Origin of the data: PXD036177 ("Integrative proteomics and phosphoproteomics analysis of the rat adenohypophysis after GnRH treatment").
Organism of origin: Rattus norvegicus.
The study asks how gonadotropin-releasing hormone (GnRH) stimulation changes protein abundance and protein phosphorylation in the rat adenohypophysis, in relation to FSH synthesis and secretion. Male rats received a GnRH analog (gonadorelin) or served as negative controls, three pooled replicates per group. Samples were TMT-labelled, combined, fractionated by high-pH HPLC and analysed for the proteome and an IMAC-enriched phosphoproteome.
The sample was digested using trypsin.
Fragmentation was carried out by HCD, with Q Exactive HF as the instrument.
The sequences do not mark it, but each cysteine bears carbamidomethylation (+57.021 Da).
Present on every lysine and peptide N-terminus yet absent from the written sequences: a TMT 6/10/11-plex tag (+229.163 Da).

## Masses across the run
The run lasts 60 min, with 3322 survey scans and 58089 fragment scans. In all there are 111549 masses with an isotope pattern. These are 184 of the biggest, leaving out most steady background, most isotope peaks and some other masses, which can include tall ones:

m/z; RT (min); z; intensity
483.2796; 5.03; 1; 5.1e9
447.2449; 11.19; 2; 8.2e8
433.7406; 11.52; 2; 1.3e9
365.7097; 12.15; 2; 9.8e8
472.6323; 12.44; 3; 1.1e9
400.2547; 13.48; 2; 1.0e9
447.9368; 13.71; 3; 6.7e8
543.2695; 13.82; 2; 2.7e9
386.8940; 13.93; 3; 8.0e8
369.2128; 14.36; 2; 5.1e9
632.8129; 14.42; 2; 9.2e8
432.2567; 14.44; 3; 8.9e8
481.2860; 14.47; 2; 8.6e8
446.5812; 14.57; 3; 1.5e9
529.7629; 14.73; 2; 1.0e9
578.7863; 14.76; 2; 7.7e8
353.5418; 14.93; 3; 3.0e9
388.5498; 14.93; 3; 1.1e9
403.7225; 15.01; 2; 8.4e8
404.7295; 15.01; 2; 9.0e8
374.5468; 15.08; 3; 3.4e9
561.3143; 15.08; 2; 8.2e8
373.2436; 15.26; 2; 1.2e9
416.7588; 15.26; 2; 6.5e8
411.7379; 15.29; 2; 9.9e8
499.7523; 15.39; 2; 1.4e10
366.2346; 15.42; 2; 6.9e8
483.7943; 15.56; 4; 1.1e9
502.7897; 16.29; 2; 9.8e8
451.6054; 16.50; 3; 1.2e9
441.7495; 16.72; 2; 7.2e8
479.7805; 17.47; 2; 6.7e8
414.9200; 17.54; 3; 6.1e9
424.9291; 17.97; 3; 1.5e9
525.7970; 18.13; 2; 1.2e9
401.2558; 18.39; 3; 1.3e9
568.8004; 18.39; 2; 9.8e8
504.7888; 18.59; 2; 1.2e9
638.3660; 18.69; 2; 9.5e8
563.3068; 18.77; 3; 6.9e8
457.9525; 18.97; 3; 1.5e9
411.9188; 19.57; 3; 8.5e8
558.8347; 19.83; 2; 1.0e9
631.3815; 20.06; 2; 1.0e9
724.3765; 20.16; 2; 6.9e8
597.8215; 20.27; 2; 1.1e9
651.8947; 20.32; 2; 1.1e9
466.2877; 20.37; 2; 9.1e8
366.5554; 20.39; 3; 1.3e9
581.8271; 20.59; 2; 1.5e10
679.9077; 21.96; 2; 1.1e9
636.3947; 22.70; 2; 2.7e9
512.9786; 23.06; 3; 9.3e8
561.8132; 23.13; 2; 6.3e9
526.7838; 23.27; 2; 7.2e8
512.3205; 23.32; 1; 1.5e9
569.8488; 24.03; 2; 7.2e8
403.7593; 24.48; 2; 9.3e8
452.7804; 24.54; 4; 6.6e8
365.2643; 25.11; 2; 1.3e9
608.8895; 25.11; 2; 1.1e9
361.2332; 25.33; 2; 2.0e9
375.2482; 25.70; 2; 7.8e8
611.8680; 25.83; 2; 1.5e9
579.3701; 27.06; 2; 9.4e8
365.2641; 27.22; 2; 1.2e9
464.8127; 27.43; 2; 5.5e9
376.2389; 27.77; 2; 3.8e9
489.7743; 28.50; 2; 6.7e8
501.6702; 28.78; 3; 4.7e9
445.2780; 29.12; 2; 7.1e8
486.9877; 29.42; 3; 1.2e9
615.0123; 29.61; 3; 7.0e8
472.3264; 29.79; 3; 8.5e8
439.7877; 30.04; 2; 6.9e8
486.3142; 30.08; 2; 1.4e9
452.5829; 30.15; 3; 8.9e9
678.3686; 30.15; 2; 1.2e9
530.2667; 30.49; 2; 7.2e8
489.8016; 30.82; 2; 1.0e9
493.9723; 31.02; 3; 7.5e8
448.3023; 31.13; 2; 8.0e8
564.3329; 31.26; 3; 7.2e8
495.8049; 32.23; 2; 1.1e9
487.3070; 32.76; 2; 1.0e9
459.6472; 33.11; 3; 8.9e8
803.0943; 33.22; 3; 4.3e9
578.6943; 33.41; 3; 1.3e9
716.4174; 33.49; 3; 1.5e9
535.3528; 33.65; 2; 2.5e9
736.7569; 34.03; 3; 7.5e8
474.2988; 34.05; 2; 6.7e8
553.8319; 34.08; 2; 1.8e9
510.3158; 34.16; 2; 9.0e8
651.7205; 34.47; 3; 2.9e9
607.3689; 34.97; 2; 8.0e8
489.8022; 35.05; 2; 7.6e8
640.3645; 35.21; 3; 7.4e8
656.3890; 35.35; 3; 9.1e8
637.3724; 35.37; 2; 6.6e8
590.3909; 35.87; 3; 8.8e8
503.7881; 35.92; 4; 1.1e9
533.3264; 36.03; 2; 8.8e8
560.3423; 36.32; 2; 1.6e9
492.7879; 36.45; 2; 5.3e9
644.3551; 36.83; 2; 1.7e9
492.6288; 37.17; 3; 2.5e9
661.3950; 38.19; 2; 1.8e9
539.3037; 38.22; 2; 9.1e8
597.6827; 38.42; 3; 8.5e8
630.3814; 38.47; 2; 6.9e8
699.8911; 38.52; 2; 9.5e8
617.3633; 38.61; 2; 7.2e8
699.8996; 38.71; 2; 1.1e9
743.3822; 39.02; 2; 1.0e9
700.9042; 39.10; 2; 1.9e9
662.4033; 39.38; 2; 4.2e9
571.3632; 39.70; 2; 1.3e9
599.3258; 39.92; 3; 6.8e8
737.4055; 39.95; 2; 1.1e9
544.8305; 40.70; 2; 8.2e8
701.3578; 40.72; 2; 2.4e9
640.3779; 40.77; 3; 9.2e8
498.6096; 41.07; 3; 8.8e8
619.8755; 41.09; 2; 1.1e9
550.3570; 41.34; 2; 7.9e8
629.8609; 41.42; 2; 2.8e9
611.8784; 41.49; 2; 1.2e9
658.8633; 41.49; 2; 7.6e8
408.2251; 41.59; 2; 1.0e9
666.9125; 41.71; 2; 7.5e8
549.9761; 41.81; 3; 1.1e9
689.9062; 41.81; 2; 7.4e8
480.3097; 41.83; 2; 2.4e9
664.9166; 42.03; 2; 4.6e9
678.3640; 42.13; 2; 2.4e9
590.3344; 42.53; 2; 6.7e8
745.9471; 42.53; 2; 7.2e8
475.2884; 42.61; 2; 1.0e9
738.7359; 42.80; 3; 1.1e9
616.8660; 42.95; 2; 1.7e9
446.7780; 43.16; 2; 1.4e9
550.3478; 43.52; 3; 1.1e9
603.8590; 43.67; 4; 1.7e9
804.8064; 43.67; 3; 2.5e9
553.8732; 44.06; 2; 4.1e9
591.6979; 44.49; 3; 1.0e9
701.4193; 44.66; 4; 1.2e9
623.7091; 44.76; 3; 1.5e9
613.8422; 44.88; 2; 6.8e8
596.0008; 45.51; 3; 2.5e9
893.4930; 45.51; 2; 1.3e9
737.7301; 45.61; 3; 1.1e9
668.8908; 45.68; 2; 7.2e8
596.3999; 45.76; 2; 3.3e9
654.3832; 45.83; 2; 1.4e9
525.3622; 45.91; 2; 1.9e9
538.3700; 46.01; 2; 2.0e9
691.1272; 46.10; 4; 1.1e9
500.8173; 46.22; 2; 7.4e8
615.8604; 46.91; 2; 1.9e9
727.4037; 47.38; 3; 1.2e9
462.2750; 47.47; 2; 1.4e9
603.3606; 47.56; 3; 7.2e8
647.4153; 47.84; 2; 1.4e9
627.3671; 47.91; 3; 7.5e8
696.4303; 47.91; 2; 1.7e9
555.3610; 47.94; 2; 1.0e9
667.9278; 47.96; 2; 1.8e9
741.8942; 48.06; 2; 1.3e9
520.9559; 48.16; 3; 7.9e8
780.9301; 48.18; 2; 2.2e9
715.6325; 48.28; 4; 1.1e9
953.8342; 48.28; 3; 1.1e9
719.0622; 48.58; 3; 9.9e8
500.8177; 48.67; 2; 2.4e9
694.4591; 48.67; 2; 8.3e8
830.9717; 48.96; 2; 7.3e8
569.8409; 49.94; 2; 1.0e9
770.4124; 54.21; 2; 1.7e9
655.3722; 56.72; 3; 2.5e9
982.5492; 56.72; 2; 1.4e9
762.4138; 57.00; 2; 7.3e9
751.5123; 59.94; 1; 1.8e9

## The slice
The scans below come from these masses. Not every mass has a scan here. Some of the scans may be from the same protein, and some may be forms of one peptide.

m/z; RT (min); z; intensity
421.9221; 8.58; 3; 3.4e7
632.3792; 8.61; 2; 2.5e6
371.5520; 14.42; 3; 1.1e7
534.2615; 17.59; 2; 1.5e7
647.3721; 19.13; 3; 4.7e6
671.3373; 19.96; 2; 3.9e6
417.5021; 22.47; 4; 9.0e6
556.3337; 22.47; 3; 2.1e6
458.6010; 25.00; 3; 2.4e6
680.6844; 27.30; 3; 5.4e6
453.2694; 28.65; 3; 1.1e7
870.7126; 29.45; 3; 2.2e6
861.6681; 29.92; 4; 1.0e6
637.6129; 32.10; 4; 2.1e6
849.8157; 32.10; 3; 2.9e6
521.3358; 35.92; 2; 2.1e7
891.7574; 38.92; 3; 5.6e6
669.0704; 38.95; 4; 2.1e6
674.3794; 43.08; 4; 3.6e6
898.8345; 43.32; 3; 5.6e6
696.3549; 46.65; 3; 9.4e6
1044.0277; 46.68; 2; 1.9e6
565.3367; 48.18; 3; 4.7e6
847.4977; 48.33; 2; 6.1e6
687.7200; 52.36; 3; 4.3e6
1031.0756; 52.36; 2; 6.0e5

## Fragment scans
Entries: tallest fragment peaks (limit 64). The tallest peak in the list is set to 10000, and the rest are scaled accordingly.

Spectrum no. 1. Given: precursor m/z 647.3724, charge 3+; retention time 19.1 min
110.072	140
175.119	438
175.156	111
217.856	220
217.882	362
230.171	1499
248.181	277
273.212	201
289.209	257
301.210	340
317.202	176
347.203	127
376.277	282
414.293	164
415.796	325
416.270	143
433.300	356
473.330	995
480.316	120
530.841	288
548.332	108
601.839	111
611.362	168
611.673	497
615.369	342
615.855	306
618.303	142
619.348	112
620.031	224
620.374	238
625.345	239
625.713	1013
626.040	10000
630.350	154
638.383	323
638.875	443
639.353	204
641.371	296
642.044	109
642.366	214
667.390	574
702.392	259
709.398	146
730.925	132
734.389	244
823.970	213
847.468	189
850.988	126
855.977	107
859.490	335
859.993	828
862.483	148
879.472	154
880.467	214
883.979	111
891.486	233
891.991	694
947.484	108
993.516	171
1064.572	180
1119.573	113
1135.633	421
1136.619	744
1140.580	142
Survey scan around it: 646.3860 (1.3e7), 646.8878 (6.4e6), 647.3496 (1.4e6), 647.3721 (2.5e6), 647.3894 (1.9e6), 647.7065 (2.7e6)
Interpretation: SVTM(+15.99)SETEKPK 0.90
Ion assignments:
* 626.040 = precursor-CH4SO 3+
* 230.171 = tag ion
* 473.330 = y2
* 638.875 = y7 2+
* 415.796 = y3 2+
* 641.371 = precursor-H2O 3+
* 530.841 = y5 2+
* 376.277 = y1
* 289.209 = a1
* 734.389 = b9 2+
* 317.202 = b1
* 416.270 = b2
* 480.316 = y4 2+

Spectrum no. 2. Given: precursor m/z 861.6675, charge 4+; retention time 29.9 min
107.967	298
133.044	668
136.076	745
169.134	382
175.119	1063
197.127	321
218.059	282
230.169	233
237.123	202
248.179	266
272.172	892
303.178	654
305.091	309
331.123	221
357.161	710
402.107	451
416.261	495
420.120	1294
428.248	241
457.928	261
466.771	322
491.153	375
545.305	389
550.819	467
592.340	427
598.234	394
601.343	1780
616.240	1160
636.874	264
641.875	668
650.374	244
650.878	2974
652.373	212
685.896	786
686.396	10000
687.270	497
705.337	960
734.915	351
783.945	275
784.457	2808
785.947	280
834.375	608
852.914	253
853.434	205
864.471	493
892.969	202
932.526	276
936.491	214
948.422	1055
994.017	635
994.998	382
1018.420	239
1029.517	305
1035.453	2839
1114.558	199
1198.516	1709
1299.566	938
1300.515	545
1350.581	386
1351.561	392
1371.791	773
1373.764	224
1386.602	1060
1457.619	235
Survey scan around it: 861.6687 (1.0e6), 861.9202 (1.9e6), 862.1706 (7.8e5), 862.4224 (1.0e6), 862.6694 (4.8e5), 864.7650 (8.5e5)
Interpretation: KNACPATVAPVCGSDASTYSNECELQR 0.99
Ion assignments:
* 686.396 = b9 2+
* 650.878 = b8 2+
* 1035.453 = y8
* 784.457 = b11 2+
* 601.343 = b7 2+
* 1198.516 = y9
* 420.120 = internal CGSD
* 616.240 = internal PVCGSD
* 175.119 = y1
* 1386.602 = y11
* 948.422 = y7
* 705.337 = y5
* 1299.566 = y10
* 1371.791 = b9
* 136.076 = imm. Y
* 357.161 = internal PVC
* 133.044 = imm. C(cam)
* 641.875 = b8-H2O 2+
* 303.178 = y2
* 994.017 = b15 2+
* 834.375 = y6
* 416.261 = y3
* 864.471 = b12 2+
* 550.819 = b6 2+
* 592.340 = b7-H2O 2+
* 545.305 = y4
* 169.134 = internal PV-CO
* 491.153 = internal SNEC
* 734.915 = b10 2+
* 466.771 = b4 2+
* 197.127 = internal PV
* 305.091 = internal CGS
* 1029.517 = b16 2+
* 218.059 = internal CG
* 932.526 = b4
* 1018.420 = y8-NH3
* 1457.619 = y12
* 230.169 = tag ion
* 331.123 = internal SNE
* 936.491 = b14 2+
* 892.969 = b13 2+
* 1114.558 = b18-H2O 2+

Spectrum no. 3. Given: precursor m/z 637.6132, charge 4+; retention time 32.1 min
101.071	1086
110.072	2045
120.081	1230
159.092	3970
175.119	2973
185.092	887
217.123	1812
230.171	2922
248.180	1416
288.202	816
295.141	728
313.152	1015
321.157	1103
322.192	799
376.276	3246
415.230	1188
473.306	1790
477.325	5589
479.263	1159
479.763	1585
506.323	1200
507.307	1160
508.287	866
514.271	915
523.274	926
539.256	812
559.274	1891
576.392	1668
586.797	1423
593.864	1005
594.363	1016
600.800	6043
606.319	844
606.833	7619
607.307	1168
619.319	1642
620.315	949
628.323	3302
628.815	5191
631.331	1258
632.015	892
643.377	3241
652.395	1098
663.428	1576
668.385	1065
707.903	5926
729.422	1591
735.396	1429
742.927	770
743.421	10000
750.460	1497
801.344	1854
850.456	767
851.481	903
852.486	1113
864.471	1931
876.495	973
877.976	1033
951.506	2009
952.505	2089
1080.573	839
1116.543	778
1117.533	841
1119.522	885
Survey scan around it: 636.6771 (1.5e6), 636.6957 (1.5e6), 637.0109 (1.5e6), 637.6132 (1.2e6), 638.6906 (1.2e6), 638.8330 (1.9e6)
Interpretation: KLELEDNGGAPSQSSVTK 0.90
Ion assignments:
* 743.421 = b10 2+
* 707.903 = b9 2+
* 477.325 = y2
* 376.276 = y1
* 230.171 = tag ion
* 576.392 = y3
* 663.428 = y4
* 750.460 = y5
* 101.071 = imm. Q
* 594.363 = b6 2+ M+1
* 313.152 = internal PSQ
* 593.864 = b6 2+
* 295.141 = internal PSQ-H2O
Probably co-isolated: LYHWQSPDIHQVR (3+, m/z 636.68): y1 175.119, b2 506.323, b3 643.377, y5 652.395, y7 864.471, y8 951.506

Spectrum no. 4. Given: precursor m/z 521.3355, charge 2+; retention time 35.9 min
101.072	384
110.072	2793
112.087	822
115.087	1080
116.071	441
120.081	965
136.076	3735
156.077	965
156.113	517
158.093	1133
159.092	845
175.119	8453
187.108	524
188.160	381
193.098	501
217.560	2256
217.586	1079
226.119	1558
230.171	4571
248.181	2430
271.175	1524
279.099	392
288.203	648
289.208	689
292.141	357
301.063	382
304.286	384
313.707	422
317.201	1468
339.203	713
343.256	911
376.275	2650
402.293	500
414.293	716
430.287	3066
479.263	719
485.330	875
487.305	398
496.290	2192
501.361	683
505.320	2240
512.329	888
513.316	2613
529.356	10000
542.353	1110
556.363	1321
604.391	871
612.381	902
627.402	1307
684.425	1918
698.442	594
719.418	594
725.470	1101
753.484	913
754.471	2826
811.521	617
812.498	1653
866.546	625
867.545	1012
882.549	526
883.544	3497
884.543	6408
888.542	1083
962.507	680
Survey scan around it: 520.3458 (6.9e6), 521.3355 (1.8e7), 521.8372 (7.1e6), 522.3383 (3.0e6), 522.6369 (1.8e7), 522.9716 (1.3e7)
Interpretation: SLVPQLR 0.90
Ion assignments:
* 529.356 = b3
* 175.119 = y1
* 230.171 = tag ion
* 430.287 = b2
* 754.471 = b5
* 513.316 = y4
* 496.290 = y4-NH3
* 271.175 = y2-NH3
* 317.201 = b1
* 158.093 = y1-NH3
* 725.470 = y6
* 867.545 = b6
* 612.381 = y5
* 512.329 = precursor-H2O 2+
* 112.087 = imm. R-NH3
* 339.203 = internal PQL
* 289.208 = a1
* 501.361 = a3
* 288.203 = y2
* 402.293 = a2
* 101.072 = imm. Q

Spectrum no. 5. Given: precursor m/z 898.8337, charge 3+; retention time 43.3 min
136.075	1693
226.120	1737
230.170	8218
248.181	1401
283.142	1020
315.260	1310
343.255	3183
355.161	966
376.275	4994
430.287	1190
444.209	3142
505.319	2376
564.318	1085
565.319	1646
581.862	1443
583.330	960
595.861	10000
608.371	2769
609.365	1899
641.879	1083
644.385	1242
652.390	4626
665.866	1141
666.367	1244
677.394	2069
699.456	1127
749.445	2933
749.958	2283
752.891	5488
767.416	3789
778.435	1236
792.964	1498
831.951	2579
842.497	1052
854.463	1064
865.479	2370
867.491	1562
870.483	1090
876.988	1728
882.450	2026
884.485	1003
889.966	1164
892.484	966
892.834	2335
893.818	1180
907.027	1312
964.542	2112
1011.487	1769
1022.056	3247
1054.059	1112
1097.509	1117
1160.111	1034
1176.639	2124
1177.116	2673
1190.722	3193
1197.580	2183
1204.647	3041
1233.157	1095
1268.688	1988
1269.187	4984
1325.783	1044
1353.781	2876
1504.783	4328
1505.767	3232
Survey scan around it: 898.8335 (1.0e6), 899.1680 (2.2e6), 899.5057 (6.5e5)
Interpretation: LSSASTGKPPLSVEDDFEK 0.99
Ion assignments:
* 595.861 = b8 2+
* 230.170 = tag ion
* 752.891 = y11 2+
* 376.275 = y1
* 652.390 = y3
* 1504.783 = y11
* 767.416 = y4
* 1022.056 = b16 2+
* 1190.722 = b8
* 343.255 = b1
* 749.445 = b11 2+
* 505.319 = y2
* 892.834 = precursor-H2O 3+
* 1197.580 = y8
* 1176.639 = y18 2+
* 964.542 = b15 2+
* 882.450 = y5
* 1011.487 = y6
* 792.964 = b12 2+
* 907.027 = b14 2+
* 315.260 = a1
* 644.385 = b9 2+
* 430.287 = b2
* 1054.059 = y15 2+
* 842.497 = b13 2+
* 1160.111 = b18 2+

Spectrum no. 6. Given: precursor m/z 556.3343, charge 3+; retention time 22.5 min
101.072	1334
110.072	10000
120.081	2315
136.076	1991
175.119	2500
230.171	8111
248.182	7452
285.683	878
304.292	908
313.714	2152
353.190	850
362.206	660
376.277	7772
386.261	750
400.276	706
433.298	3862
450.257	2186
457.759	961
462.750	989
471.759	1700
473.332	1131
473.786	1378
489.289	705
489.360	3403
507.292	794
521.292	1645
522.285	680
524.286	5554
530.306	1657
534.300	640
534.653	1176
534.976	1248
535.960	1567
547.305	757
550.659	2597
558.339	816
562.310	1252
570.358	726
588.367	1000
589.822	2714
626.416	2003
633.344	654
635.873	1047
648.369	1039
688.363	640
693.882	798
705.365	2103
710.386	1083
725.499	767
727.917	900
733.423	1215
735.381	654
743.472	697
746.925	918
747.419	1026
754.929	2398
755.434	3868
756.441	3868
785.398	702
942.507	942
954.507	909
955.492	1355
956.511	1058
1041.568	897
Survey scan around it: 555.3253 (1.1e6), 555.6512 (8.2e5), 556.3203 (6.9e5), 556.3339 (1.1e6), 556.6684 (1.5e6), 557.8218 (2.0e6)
Interpretation: ARPMQEVHIK 0.90
Ion assignments:
* 110.072 = imm. H
* 230.171 = tag ion
* 376.277 = y1
* 489.360 = y2
* 589.822 = b8 2+
* 550.659 = precursor-NH3 3+
* 313.714 = y3 2+
* 626.416 = y3
* 471.759 = b6 2+
* 521.292 = b7 2+
* 101.072 = imm. Q
* 462.750 = b6-H2O 2+
* 942.507 = b6
* 1041.568 = b7
* 725.499 = y4

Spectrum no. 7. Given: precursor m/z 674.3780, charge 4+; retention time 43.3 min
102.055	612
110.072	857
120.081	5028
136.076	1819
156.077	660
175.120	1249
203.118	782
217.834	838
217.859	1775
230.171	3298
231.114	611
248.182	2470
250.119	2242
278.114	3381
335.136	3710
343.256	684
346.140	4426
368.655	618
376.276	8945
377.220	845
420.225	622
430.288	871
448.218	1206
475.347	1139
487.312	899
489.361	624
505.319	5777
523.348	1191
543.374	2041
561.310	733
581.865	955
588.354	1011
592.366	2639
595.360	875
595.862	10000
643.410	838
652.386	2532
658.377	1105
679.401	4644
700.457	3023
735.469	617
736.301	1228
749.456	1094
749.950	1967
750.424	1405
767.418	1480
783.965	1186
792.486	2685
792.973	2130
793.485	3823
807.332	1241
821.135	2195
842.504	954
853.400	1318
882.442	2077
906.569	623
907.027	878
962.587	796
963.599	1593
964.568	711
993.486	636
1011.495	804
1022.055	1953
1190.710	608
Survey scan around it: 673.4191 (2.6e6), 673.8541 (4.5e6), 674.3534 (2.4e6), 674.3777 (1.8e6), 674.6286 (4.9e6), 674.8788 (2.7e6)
The same neutral mass as scan 5, in a different charge state and at about the same time. Recurring here: scan 5's b14 2+, b16 2+, y1, y2, y3, y4, y5 and y6.
Interpretation: LSSASTGKPPLSVEDDFEK 0.99
Ion assignments:
* 595.862 = b8 2+
* 376.276 = y1
* 505.319 = y2
* 120.081 = imm. F
* 230.171 = tag ion
* 652.386 = y3
* 792.973 = b12 2+
* 882.442 = y5
* 749.950 = b11 2+ M+1
* 1022.055 = b16 2+
* 767.418 = y4
* 783.965 = b12-H2O 2+
* 749.456 = b11 2+
* 588.354 = b4
* 842.504 = b13 2+
* 487.312 = y2-H2O
* 907.027 = b14 2+
* 430.288 = b2
* 1011.495 = y6
* 343.256 = b1
* 993.486 = y6-H2O
* 102.055 = imm. E
* 1190.710 = b8

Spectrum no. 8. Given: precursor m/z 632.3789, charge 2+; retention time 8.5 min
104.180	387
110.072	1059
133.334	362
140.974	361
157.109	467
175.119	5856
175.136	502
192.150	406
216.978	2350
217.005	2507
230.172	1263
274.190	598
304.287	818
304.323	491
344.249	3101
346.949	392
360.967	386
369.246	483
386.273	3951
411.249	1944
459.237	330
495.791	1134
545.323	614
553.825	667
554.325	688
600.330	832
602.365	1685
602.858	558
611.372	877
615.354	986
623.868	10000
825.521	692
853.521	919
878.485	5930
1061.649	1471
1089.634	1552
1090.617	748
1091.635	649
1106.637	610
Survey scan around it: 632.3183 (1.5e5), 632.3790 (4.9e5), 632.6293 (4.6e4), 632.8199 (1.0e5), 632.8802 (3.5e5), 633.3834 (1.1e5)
Interpretation: RPLQEHVR 0.85
Ion assignments:
* 623.868 = precursor-NH3 2+
* 878.485 = y7
* 175.119 = y1
* 386.273 = b1
* 411.249 = y3
* 1089.634 = b7
* 1061.649 = a7
* 230.172 = tag ion
* 495.791 = b6 2+
* 110.072 = imm. H
* 853.521 = b5
* 825.521 = a5
* 545.323 = b7 2+
* 274.190 = y2
* 157.109 = y1-H2O

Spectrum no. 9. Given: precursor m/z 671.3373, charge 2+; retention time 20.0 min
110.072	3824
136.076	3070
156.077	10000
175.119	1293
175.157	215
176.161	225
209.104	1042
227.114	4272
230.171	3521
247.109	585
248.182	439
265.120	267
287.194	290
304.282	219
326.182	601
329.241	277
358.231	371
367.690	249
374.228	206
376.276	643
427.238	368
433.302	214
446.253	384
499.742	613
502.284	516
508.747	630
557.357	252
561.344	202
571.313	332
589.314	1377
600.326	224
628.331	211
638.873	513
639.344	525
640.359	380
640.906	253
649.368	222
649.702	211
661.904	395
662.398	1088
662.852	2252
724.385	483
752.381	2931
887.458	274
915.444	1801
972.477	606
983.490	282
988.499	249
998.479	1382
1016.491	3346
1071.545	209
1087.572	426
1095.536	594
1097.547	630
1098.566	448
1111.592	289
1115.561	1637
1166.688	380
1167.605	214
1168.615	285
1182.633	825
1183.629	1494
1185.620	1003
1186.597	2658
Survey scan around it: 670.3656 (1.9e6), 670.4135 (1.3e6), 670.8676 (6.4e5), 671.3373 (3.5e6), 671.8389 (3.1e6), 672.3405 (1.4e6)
Interpretation: GSQSYYTVAH 0.99
Ion assignments:
* 156.077 = y1
* 227.114 = y2
* 110.072 = imm. H
* 230.171 = tag ion
* 1016.491 = b7
* 136.076 = imm. Y
* 752.381 = b5
* 1186.597 = b9
* 915.444 = b6
* 1115.561 = b8
* 998.479 = b7-H2O
* 589.314 = b4
* 209.104 = y2-H2O
* 1097.547 = b8-H2O
* 326.182 = y3
* 247.109 = internal YT-H2O
* 502.284 = b3
* 724.385 = a5
* 1087.572 = a8
* 287.194 = b1
* 265.120 = internal YT
* 988.499 = a7
* 374.228 = b2

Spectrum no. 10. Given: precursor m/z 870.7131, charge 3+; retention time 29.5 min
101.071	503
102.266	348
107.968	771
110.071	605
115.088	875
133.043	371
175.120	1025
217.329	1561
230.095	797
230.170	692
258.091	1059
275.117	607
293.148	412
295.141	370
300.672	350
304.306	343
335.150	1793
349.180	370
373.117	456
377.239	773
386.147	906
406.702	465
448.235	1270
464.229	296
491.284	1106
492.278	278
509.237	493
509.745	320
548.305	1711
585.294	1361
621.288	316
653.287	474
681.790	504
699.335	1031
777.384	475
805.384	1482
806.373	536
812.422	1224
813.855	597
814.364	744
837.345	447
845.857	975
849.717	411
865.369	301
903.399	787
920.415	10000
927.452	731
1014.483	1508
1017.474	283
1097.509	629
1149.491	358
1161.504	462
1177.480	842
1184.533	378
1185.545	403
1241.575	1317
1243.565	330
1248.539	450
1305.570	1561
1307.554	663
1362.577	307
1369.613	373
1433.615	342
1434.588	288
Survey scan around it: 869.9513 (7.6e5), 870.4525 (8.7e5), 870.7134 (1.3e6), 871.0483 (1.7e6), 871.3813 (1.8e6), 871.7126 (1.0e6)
Interpretation: FNGPCDPCQGSM(+15.99)SDLNHICR 0.99
Ion assignments:
* 920.415 = b6
* 335.150 = y2
* 548.305 = b3
* 1305.570 = b9
* 1014.483 = y8
* 805.384 = b5
* 585.294 = y4
* 1241.575 = y11-CH4SO
* 448.235 = y3
* 812.422 = y6
* 491.284 = b2
* 258.091 = internal PC
* 699.335 = y5
* 175.120 = y1
* 845.857 = y14 2+
* 386.147 = internal PCQ
* 1177.480 = b8
* 230.095 = internal PC-CO
* 903.399 = b6-NH3
* 377.239 = b1
* 814.364 = y14-CH4SO 2+ M+1
* 927.452 = y7
* 230.170 = tag ion
* 110.071 = imm. H
* 813.855 = y14-CH4SO 2+
* 101.071 = imm. Q
* 653.287 = y11 2+
* 1161.504 = y9
* 373.117 = internal PCD
* 1248.539 = y10
* 837.345 = y14-NH3 2+
* 293.148 = y4 2+
* 133.043 = imm. C(cam)
* 1433.615 = y12
* 621.288 = y11-CH4SO 2+
* 1362.577 = b10
* 464.229 = y7 2+
* 1017.474 = b7

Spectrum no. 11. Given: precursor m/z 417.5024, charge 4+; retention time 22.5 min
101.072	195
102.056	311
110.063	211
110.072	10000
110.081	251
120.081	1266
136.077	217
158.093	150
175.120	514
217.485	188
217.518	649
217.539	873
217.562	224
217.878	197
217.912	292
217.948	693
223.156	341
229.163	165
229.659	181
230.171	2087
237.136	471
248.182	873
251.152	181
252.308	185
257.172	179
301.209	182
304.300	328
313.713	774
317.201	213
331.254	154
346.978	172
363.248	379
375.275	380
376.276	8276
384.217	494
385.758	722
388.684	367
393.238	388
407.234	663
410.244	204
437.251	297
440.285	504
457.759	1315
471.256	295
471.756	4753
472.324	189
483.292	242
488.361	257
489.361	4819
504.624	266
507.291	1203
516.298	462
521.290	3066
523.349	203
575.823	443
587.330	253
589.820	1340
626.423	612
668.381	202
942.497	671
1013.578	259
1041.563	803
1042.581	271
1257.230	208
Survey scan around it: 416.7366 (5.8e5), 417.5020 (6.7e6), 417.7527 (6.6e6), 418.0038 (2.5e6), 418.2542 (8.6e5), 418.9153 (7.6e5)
Same neutral mass as scan 6, at another charge and at about the same time. The peaks in common include that scan's b6 2+, b7, b7 2+, b8 2+, y1, y2, y3 and y3 2+.
Interpretation: ARPMQEVHIK 0.99
Ion assignments:
* 110.072 = imm. H
* 376.276 = y1
* 489.361 = y2
* 471.756 = b6 2+
* 521.290 = b7 2+
* 230.171 = tag ion
* 589.820 = b8 2+
* 1041.563 = b7
* 313.713 = y3 2+
* 942.497 = b6
* 407.234 = b5 2+
* 626.423 = y3
* 440.285 = b2-NH3
* 237.136 = internal VH
* 363.248 = y4 2+
* 223.156 = internal HI-CO
* 102.056 = imm. E
* 1013.578 = a7
* 668.381 = b4-NH3
* 101.072 = imm. Q
* 301.209 = b1
* 251.152 = internal HI

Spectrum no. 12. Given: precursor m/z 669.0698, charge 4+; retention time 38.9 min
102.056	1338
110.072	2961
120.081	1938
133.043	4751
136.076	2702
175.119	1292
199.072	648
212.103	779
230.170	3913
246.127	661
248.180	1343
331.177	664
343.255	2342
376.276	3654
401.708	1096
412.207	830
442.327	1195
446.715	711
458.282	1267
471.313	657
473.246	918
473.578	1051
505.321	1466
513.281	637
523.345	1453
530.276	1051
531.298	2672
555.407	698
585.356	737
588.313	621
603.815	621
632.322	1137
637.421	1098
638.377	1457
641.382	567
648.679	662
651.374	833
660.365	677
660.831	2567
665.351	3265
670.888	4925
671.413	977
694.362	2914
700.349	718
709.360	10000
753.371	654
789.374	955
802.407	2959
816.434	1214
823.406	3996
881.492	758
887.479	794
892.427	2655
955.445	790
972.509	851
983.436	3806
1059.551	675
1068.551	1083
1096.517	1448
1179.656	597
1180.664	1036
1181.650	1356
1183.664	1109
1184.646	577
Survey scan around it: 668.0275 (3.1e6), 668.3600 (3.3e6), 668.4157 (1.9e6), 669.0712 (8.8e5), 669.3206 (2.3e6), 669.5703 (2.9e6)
Interpretation: EATYECLCPGGFSGLHCEK 0.99
Ion assignments:
* 709.360 = y11 2+
* 133.043 = imm. C(cam)
* 823.406 = b5
* 230.170 = tag ion
* 983.436 = b6
* 376.276 = y1
* 665.351 = y3
* 110.072 = imm. H
* 802.407 = y4
* 694.362 = b4
* 136.076 = imm. Y
* 531.298 = b3
* 660.831 = y10 2+
* 120.081 = imm. F
* 505.321 = y2
* 1096.517 = b7
* 102.056 = imm. E
* 632.322 = y9 2+
* 401.708 = y4 2+
* 473.578 = y11 3+ M+1
* 530.276 = y7 2+
* 789.374 = y12 2+
* 473.246 = y11 3+
* 972.509 = y6
* 955.445 = a6
* 212.103 = internal PGG
* 700.349 = y11-H2O 2+
* 1059.551 = y7
* 603.815 = y8 2+

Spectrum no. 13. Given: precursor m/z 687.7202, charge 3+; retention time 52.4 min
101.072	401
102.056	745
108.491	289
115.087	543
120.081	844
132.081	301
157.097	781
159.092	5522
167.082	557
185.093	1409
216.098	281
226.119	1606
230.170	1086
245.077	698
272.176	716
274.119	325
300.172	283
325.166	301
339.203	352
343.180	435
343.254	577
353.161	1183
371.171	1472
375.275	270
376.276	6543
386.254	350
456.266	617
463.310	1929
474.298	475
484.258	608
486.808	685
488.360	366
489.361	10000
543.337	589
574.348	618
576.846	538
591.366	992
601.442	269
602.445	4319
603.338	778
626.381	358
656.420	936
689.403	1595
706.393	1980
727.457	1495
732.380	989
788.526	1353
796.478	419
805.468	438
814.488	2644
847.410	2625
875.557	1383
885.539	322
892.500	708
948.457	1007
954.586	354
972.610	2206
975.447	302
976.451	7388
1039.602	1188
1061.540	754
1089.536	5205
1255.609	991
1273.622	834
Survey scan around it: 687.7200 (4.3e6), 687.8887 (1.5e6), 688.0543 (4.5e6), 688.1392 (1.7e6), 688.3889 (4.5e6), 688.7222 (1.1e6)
Interpretation: LMEEDELPSWIIK 0.99
Ion assignments:
* 489.361 = y2
* 976.451 = b6
* 376.276 = y1
* 159.092 = imm. W
* 1089.536 = b7
* 602.445 = y3
* 847.410 = b5
* 972.610 = y6
* 371.171 = internal PSW
* 185.093 = internal PS
* 875.557 = y5
* 788.526 = y4
* 353.161 = internal PSW-H2O
* 230.170 = tag ion
* 948.457 = a6
* 1255.609 = b9-H2O
* 732.380 = b4
* 1273.622 = b9
* 157.097 = internal PS-CO
* 603.338 = b3
* 1061.540 = a7
* 102.056 = imm. E
* 272.176 = internal WI-CO
* 245.077 = internal ED
* 486.808 = y6 2+
* 484.258 = internal LPSW
* 343.254 = b1
* 167.082 = internal PS-H2O
* 474.298 = b2
* 386.254 = y4-NH3 2+
* 274.119 = internal SW
* 300.172 = internal WI
Probably co-isolated: LEALASPQIVAAFTSQSVDQSK (4+, m/z 687.89): y2 463.310, b3 543.337, y3 591.366, b4 656.420, y4 706.393, b5 727.457, y5 805.468, b6 814.488, y6 892.500, b8 1039.602

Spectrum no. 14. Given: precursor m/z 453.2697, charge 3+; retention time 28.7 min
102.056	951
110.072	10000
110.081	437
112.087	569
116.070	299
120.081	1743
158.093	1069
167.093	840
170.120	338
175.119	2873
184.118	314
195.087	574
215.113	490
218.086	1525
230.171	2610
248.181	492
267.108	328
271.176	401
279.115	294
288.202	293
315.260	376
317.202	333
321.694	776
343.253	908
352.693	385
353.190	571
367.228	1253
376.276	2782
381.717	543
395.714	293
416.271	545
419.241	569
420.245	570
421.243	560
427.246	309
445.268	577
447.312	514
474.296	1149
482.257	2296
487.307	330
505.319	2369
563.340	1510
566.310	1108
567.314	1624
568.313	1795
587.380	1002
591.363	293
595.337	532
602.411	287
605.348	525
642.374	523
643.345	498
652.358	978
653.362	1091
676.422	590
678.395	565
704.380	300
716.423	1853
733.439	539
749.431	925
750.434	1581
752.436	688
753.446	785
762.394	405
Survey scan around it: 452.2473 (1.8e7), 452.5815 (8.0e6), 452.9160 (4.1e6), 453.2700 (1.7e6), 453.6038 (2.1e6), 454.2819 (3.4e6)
Interpretation: LMLEHEK 0.99
Ion assignments:
* 110.072 = imm. H
* 376.276 = y1
* 230.171 = tag ion
* 505.319 = y2
* 716.423 = b4
* 474.296 = b2
* 587.380 = b3
* 102.056 = imm. E
* 343.253 = b1
* 321.694 = y3 2+
* 642.374 = y3
* 315.260 = a1
* 487.307 = y2-H2O
* 427.246 = b5 2+

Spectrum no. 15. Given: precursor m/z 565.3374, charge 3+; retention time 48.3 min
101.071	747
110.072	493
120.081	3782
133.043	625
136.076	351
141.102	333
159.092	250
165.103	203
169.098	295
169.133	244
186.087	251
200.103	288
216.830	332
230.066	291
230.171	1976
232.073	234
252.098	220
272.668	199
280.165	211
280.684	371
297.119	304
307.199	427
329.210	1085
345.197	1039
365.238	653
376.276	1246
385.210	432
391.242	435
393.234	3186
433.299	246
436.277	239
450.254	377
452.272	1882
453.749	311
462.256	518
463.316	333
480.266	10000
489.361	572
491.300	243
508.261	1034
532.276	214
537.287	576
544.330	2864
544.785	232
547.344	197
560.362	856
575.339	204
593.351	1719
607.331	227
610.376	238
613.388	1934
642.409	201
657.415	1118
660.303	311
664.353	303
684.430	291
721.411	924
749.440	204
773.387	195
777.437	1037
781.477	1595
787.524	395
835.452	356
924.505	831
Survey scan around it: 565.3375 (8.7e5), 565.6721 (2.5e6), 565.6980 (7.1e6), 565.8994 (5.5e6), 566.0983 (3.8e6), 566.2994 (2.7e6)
Interpretation: YVDGLFLPPSK 0.98
Ion assignments:
* 120.081 = imm. F
* 393.234 = b1
* 230.171 = tag ion
* 376.276 = y1
* 657.415 = y4
* 329.210 = y4 2+
* 777.437 = b5
* 560.362 = y3
* 924.505 = b6
* 365.238 = a1
* 385.210 = internal VDGL
* 280.684 = y3 2+
* 136.076 = imm. Y
* 463.316 = y2
* 664.353 = b4
* 607.331 = b3
* 749.440 = a5

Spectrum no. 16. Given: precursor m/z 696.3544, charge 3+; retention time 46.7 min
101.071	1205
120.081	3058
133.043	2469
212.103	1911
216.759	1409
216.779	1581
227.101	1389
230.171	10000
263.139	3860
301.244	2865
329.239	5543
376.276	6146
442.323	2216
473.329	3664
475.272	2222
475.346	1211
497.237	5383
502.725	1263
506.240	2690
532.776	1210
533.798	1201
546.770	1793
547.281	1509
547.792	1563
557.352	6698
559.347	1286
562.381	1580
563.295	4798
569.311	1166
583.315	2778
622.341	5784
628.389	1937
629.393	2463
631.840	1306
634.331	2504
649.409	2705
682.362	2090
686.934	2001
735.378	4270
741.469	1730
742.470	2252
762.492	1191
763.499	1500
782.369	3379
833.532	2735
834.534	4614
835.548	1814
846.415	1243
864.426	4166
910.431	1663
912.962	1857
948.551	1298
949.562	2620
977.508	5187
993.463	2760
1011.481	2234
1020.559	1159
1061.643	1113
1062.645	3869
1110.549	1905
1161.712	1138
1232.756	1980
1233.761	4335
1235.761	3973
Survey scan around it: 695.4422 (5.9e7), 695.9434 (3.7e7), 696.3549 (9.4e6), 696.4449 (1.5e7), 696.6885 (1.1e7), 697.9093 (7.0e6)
Interpretation: SGTFCQTVLETAGSRPF 0.99
Ion assignments:
* 230.171 = tag ion
* 622.341 = b4
* 977.508 = y9
* 563.295 = y5
* 735.378 = y7
* 864.426 = y8
* 263.139 = y2
* 782.369 = b5
* 120.081 = imm. F
* 993.463 = b7-H2O
* 634.331 = y6
* 133.043 = imm. C(cam)
* 1011.481 = b7
* 475.272 = b3
* 1110.549 = b8
* 912.962 = b15 2+
* 910.431 = b6
* 846.415 = y8-H2O
* 101.071 = imm. Q

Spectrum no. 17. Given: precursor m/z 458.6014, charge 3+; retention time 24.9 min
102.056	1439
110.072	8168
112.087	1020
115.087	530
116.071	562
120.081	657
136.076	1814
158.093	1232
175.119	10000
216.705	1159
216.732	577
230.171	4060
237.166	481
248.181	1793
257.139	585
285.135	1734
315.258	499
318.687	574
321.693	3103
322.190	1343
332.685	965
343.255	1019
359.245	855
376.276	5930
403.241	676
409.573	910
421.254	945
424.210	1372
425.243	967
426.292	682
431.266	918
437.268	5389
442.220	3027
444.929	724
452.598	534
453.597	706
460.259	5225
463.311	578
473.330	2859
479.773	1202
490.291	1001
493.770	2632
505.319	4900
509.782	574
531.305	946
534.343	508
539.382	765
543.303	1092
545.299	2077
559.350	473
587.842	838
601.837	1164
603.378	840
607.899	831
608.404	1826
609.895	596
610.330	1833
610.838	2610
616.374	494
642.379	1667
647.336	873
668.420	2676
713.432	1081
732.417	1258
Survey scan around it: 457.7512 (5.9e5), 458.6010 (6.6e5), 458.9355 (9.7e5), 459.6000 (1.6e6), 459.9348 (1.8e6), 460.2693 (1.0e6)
Compared with scan 14, this peptide measures about 16.00 Da heavier. Recurring here: that scan's b1, y1, y2, y3 and y3 2+. Moved by the same mass: scan 14's b2 to 490.291, b3 to 603.378, b4 to 732.417.
Interpretation: LM(+15.99)LEHEK 0.99
Ion assignments:
* 110.072 = imm. H
* 376.276 = y1
* 437.268 = precursor-CH4SO 3+
* 505.319 = y2
* 230.171 = tag ion
* 321.693 = y3 2+
* 668.420 = b4-CH4SO
* 642.379 = y3
* 102.056 = imm. E
* 732.417 = b4
* 343.255 = b1
* 490.291 = b2
* 603.378 = b3
* 426.292 = b2-CH4SO
* 452.598 = precursor-H2O 3+
* 315.258 = a1

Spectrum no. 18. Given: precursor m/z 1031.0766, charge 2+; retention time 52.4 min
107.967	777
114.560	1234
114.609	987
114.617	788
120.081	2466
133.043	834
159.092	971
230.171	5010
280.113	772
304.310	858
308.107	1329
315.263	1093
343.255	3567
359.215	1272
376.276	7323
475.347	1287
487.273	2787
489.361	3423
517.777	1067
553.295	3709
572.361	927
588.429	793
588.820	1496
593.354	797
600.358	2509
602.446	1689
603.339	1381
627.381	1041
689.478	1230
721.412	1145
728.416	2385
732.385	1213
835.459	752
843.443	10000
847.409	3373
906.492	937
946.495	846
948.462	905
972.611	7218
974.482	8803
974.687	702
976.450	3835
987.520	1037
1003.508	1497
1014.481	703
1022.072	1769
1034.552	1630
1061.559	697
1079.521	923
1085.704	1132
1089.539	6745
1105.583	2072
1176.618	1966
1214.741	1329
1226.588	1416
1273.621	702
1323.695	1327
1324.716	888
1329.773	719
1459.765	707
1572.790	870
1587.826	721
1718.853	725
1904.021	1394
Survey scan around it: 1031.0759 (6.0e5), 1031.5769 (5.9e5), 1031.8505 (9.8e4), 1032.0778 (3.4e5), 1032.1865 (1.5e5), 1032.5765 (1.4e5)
Same neutral mass as scan 13, at another charge and at about the same time. The peaks in common include scan 13's b5, b6, b7, b9, y1, y2, y3 and y6.
Interpretation: LMEEDELPSWIIK 0.99
Ion assignments:
* 376.276 = y1
* 972.611 = y6
* 1089.539 = b7
* 230.171 = tag ion
* 976.450 = b6
* 343.255 = b1
* 489.361 = y2
* 847.409 = b5
* 1022.072 = precursor-H2O 2+
* 602.446 = y3
* 603.339 = b3
* 1214.741 = y8
* 732.385 = b4
* 1085.704 = y7
* 315.263 = a1
* 159.092 = imm. W
* 948.462 = a6
* 1572.790 = b11
* 1329.773 = y9
* 1273.621 = b9

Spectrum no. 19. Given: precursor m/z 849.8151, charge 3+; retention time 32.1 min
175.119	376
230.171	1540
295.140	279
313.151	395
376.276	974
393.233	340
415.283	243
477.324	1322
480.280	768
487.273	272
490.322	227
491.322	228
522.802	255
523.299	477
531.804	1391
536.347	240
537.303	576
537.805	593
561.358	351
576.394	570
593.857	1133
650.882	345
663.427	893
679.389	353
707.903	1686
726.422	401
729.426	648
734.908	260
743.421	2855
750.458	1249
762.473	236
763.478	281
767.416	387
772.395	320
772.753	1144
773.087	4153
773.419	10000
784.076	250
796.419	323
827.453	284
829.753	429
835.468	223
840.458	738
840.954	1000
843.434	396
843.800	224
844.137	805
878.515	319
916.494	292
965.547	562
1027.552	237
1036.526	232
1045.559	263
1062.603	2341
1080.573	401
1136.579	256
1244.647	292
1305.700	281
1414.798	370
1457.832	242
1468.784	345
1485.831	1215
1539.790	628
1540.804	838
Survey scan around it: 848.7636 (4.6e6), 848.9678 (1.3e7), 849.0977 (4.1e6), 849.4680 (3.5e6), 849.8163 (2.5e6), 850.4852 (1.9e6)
The same neutral mass as scan 3, in a different charge state and at about the same time. Shared peaks include scan 3's b6 2+, b9 2+, b10 2+, y1, y2, y3, y4 and y5.
Interpretation: KLELEDNGGAPSQSSVTK 0.99
Ion assignments:
* 743.421 = b10 2+
* 1062.603 = y8
* 707.903 = b9 2+
* 230.171 = tag ion
* 531.804 = y8 2+
* 477.324 = y2
* 750.458 = y5
* 1485.831 = b10
* 593.857 = b6 2+
* 376.276 = y1
* 663.427 = y4
* 844.137 = precursor-NH3 3+
* 576.394 = y3
* 965.547 = y7
* 313.151 = internal PSQ
* 1414.798 = b9
* 679.389 = b8 2+
* 650.882 = b7 2+
* 878.515 = y6
* 295.140 = internal PSQ-H2O
* 734.908 = b10-NH3 2+
* 522.802 = y8-H2O 2+
* 415.283 = b3 2+
* 1457.832 = a10
* 536.347 = b5 2+
* 1027.552 = b16-NH3 2+
* 835.468 = b12 2+

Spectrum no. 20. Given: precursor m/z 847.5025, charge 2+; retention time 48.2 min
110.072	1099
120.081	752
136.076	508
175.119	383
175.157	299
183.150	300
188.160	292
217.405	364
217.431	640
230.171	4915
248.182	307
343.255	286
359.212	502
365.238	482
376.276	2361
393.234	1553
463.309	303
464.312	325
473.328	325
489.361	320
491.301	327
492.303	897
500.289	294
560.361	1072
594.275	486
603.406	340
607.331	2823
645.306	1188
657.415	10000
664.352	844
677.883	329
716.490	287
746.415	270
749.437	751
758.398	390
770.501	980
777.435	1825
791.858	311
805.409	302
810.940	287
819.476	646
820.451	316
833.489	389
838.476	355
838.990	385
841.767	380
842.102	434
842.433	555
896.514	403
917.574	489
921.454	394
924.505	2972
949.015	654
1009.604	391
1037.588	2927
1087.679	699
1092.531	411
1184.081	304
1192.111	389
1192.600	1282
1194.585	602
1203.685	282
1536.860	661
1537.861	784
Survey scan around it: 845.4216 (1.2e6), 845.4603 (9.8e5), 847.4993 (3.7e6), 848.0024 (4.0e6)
Same neutral mass as scan 15, at another charge and at about the same time. Recurring here: scan 15's b3, b4, b5, b6, y1, y2, y3 and y4.
Interpretation: YVDGLFLPPSK 0.99
Ion assignments:
* 657.415 = y4
* 230.171 = tag ion
* 924.505 = b6
* 1037.588 = b7
* 607.331 = b3
* 376.276 = y1
* 777.435 = b5
* 393.234 = b1
* 560.361 = y3
* 770.501 = y5
* 492.303 = b2
* 664.352 = b4
* 120.081 = imm. F
* 749.437 = a5
* 1087.679 = y8
* 136.076 = imm. Y
* 917.574 = y6
* 365.238 = a1
* 896.514 = a6
* 838.990 = precursor-NH3 2+
* 464.312 = a2
* 463.309 = y2

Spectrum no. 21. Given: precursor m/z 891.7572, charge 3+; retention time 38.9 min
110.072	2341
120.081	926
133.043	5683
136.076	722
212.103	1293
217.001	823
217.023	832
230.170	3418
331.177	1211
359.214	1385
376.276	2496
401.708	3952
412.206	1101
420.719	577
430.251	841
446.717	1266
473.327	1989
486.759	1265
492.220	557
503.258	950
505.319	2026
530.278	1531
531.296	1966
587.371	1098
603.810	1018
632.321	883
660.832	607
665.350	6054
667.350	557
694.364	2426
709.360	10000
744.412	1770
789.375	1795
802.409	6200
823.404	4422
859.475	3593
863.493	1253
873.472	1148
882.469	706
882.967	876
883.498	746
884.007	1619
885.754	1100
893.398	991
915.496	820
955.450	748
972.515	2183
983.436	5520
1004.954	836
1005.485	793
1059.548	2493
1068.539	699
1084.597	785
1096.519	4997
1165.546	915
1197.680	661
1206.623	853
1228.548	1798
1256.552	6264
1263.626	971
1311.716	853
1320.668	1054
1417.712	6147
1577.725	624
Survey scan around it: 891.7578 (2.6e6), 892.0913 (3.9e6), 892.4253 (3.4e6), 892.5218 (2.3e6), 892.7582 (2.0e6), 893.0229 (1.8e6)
The same neutral mass as scan 12, at another charge and at about the same time. Recurring here: that scan's y6, y7, y7 2+, y8 2+, y9 2+, y10 2+, y11 2+ and y12 2+.
Interpretation: EATYECLCPGGFSGLHCEK 0.99
Ion assignments:
* 709.360 = y11 2+
* 1256.552 = b8
* 802.409 = y4
* 1417.712 = y11
* 665.350 = y3
* 133.043 = imm. C(cam)
* 983.436 = b6
* 1096.519 = b7
* 823.404 = b5
* 401.708 = y4 2+
* 230.170 = tag ion
* 376.276 = y1
* 1059.548 = y7
* 694.364 = b4
* 110.072 = imm. H
* 972.515 = y6
* 505.319 = y2
* 531.296 = b3
* 1228.548 = a8
* 789.375 = y12 2+
* 530.278 = y7 2+
* 359.214 = b1
* 212.103 = internal PGG
* 486.759 = y6 2+
* 885.754 = precursor-H2O 3+
* 1320.668 = y10
* 603.810 = y8 2+
* 1263.626 = y9
* 120.081 = imm. F
* 632.321 = y9 2+
* 1206.623 = y8
* 430.251 = b2
* 1004.954 = b16 2+
* 915.496 = y5
* 136.076 = imm. Y
* 660.832 = y10 2+

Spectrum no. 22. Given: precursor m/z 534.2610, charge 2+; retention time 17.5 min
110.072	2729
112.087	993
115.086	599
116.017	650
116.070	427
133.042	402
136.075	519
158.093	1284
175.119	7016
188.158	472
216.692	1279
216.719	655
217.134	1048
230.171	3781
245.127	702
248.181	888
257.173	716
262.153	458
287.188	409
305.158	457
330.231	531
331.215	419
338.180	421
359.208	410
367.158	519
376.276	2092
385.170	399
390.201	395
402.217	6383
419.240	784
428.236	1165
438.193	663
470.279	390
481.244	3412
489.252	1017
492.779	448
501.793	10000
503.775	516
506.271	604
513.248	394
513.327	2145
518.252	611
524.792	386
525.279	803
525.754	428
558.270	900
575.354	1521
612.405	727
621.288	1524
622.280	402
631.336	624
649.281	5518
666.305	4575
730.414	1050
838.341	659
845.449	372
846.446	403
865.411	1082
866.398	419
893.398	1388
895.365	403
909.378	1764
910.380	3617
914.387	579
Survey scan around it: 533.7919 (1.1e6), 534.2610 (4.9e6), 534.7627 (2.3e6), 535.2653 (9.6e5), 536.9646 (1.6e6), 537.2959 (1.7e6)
Interpretation: GDSCPFR 0.98
Ion assignments:
* 175.119 = y1
* 402.217 = b2
* 649.281 = b4
* 666.305 = y5
* 230.171 = tag ion
* 621.288 = a4
* 893.398 = b6
* 158.093 = y1-NH3
* 865.411 = a6
* 489.252 = b3
* 112.087 = imm. R-NH3
* 419.240 = y3
* 305.158 = y2-NH3
* 525.754 = precursor-NH3 2+
* 287.188 = b1
* 133.042 = imm. C(cam)

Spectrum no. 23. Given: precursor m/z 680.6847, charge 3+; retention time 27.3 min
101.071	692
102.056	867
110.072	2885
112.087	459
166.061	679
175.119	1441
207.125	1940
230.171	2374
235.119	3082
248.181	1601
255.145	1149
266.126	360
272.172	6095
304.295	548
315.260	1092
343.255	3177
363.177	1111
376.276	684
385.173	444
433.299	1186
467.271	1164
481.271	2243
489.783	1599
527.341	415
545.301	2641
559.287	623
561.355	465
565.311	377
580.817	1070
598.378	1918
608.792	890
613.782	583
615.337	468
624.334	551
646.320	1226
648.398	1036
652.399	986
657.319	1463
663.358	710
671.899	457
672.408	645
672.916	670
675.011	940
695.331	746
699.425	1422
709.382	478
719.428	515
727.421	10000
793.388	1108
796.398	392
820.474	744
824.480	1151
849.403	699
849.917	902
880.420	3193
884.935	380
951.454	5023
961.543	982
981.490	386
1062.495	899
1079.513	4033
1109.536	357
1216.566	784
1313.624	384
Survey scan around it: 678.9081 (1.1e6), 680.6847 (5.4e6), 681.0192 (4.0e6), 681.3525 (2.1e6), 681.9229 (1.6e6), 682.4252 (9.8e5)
Interpretation: LPSAEPHQASFSSAEPR 0.99
Ion assignments:
* 727.421 = b5
* 272.172 = y2
* 951.454 = y9
* 1079.513 = y10
* 880.420 = y8
* 343.255 = b1
* 235.119 = internal PH
* 110.072 = imm. H
* 545.301 = b8 2+
* 230.171 = tag ion
* 481.271 = b7 2+
* 207.125 = internal PH-CO
* 598.378 = b4
* 657.319 = y12 2+
* 175.119 = y1
* 699.425 = a5
* 646.320 = y6
* 824.480 = b6
* 255.145 = y2-NH3
* 363.177 = internal PHQ
* 793.388 = y7
* 315.260 = a1
* 580.817 = b9 2+
* 961.543 = b7
* 675.011 = precursor-NH3 3+
* 1062.495 = y10-NH3
* 608.792 = y11 2+
* 102.056 = imm. E
* 1216.566 = y11
* 849.403 = y16 2+
* 101.071 = imm. Q
* 559.287 = y5
* 624.334 = b10 2+
* 615.337 = b10-H2O 2+
* 112.087 = imm. R-NH3
* 385.173 = internal PSAE
* 527.341 = b3
* 1313.624 = y12
* 884.935 = b15 2+
* 266.126 = internal HQ

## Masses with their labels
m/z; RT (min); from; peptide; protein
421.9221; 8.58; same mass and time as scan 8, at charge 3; RPLQEHVR; Agrn
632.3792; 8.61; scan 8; RPLQEHVR; Agrn
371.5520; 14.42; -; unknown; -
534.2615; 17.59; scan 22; GDSCPFR; Zc3h11a
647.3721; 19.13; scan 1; SVTM(+15.99)SETEKPK; Zc3h11a
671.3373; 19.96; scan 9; GSQSYYTVAH; Smarca2
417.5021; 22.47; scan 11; ARPMQEVHIK; Zc3h11a
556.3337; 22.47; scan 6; ARPMQEVHIK; Zc3h11a
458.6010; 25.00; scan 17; LM(+15.99)LEHEK; Lmo7
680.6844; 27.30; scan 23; LPSAEPHQASFSSAEPR; Lmo7
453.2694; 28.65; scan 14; LMLEHEK; Lmo7
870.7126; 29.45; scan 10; FNGPCDPCQGSM(+15.99)SDLNHICR; Agrn
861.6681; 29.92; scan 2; KNACPATVAPVCGSDASTYSNECELQR; Agrn
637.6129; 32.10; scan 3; KLELEDNGGAPSQSSVTK; Zc3h11a
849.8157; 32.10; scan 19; KLELEDNGGAPSQSSVTK; Zc3h11a
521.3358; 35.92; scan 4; SLVPQLR; Smarca2
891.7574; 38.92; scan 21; EATYECLCPGGFSGLHCEK; Agrn
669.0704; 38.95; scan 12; EATYECLCPGGFSGLHCEK; Agrn
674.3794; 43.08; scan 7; LSSASTGKPPLSVEDDFEK; Zc3h11a
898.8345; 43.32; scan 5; LSSASTGKPPLSVEDDFEK; Zc3h11a
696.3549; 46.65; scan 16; SGTFCQTVLETAGSRPF; Agrn
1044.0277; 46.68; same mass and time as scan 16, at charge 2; SGTFCQTVLETAGSRPF; Agrn
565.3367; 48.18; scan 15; YVDGLFLPPSK; Zc3h11a
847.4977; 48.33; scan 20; YVDGLFLPPSK; Zc3h11a
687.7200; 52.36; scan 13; LMEEDELPSWIIK; Smarca2
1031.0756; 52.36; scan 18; LMEEDELPSWIIK; Smarca2

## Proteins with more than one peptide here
- Scans 1, 3, 5, 6, 7, 11, 15, 19, 20 and 22: 6 peptides of C3H1-type domain-containing protein (Zc3h11a, A0ABK0LL44). These scans cover residues 19-25, 89-99, 453-462, 512-529, 710-720 and 754-772 of its 807 residues.
- Scans 2, 8, 10, 12, 16 and 21: 5 peptides of Agrin (Agrn, P25304). These scans cover residues 94-120, 208-227, 1132-1139, 1511-1527 and 1731-1749 of its 1959 residues.
- Scans 4, 9, 13 and 18: 3 peptides of SWI/SNF-related matrix-associated actin-dependent regulator of chromatin a2 (Smarca2, Q6DUH4). These scans cover residues 704-713, 820-826 and 1281-1293 of its 1597 residues.
- Scans 14, 17 and 23: 2 peptides of LIM domain 7 (Lmo7, A0A0G2K174). These scans cover residues 518-534 and 1022-1028 of its 1391 residues.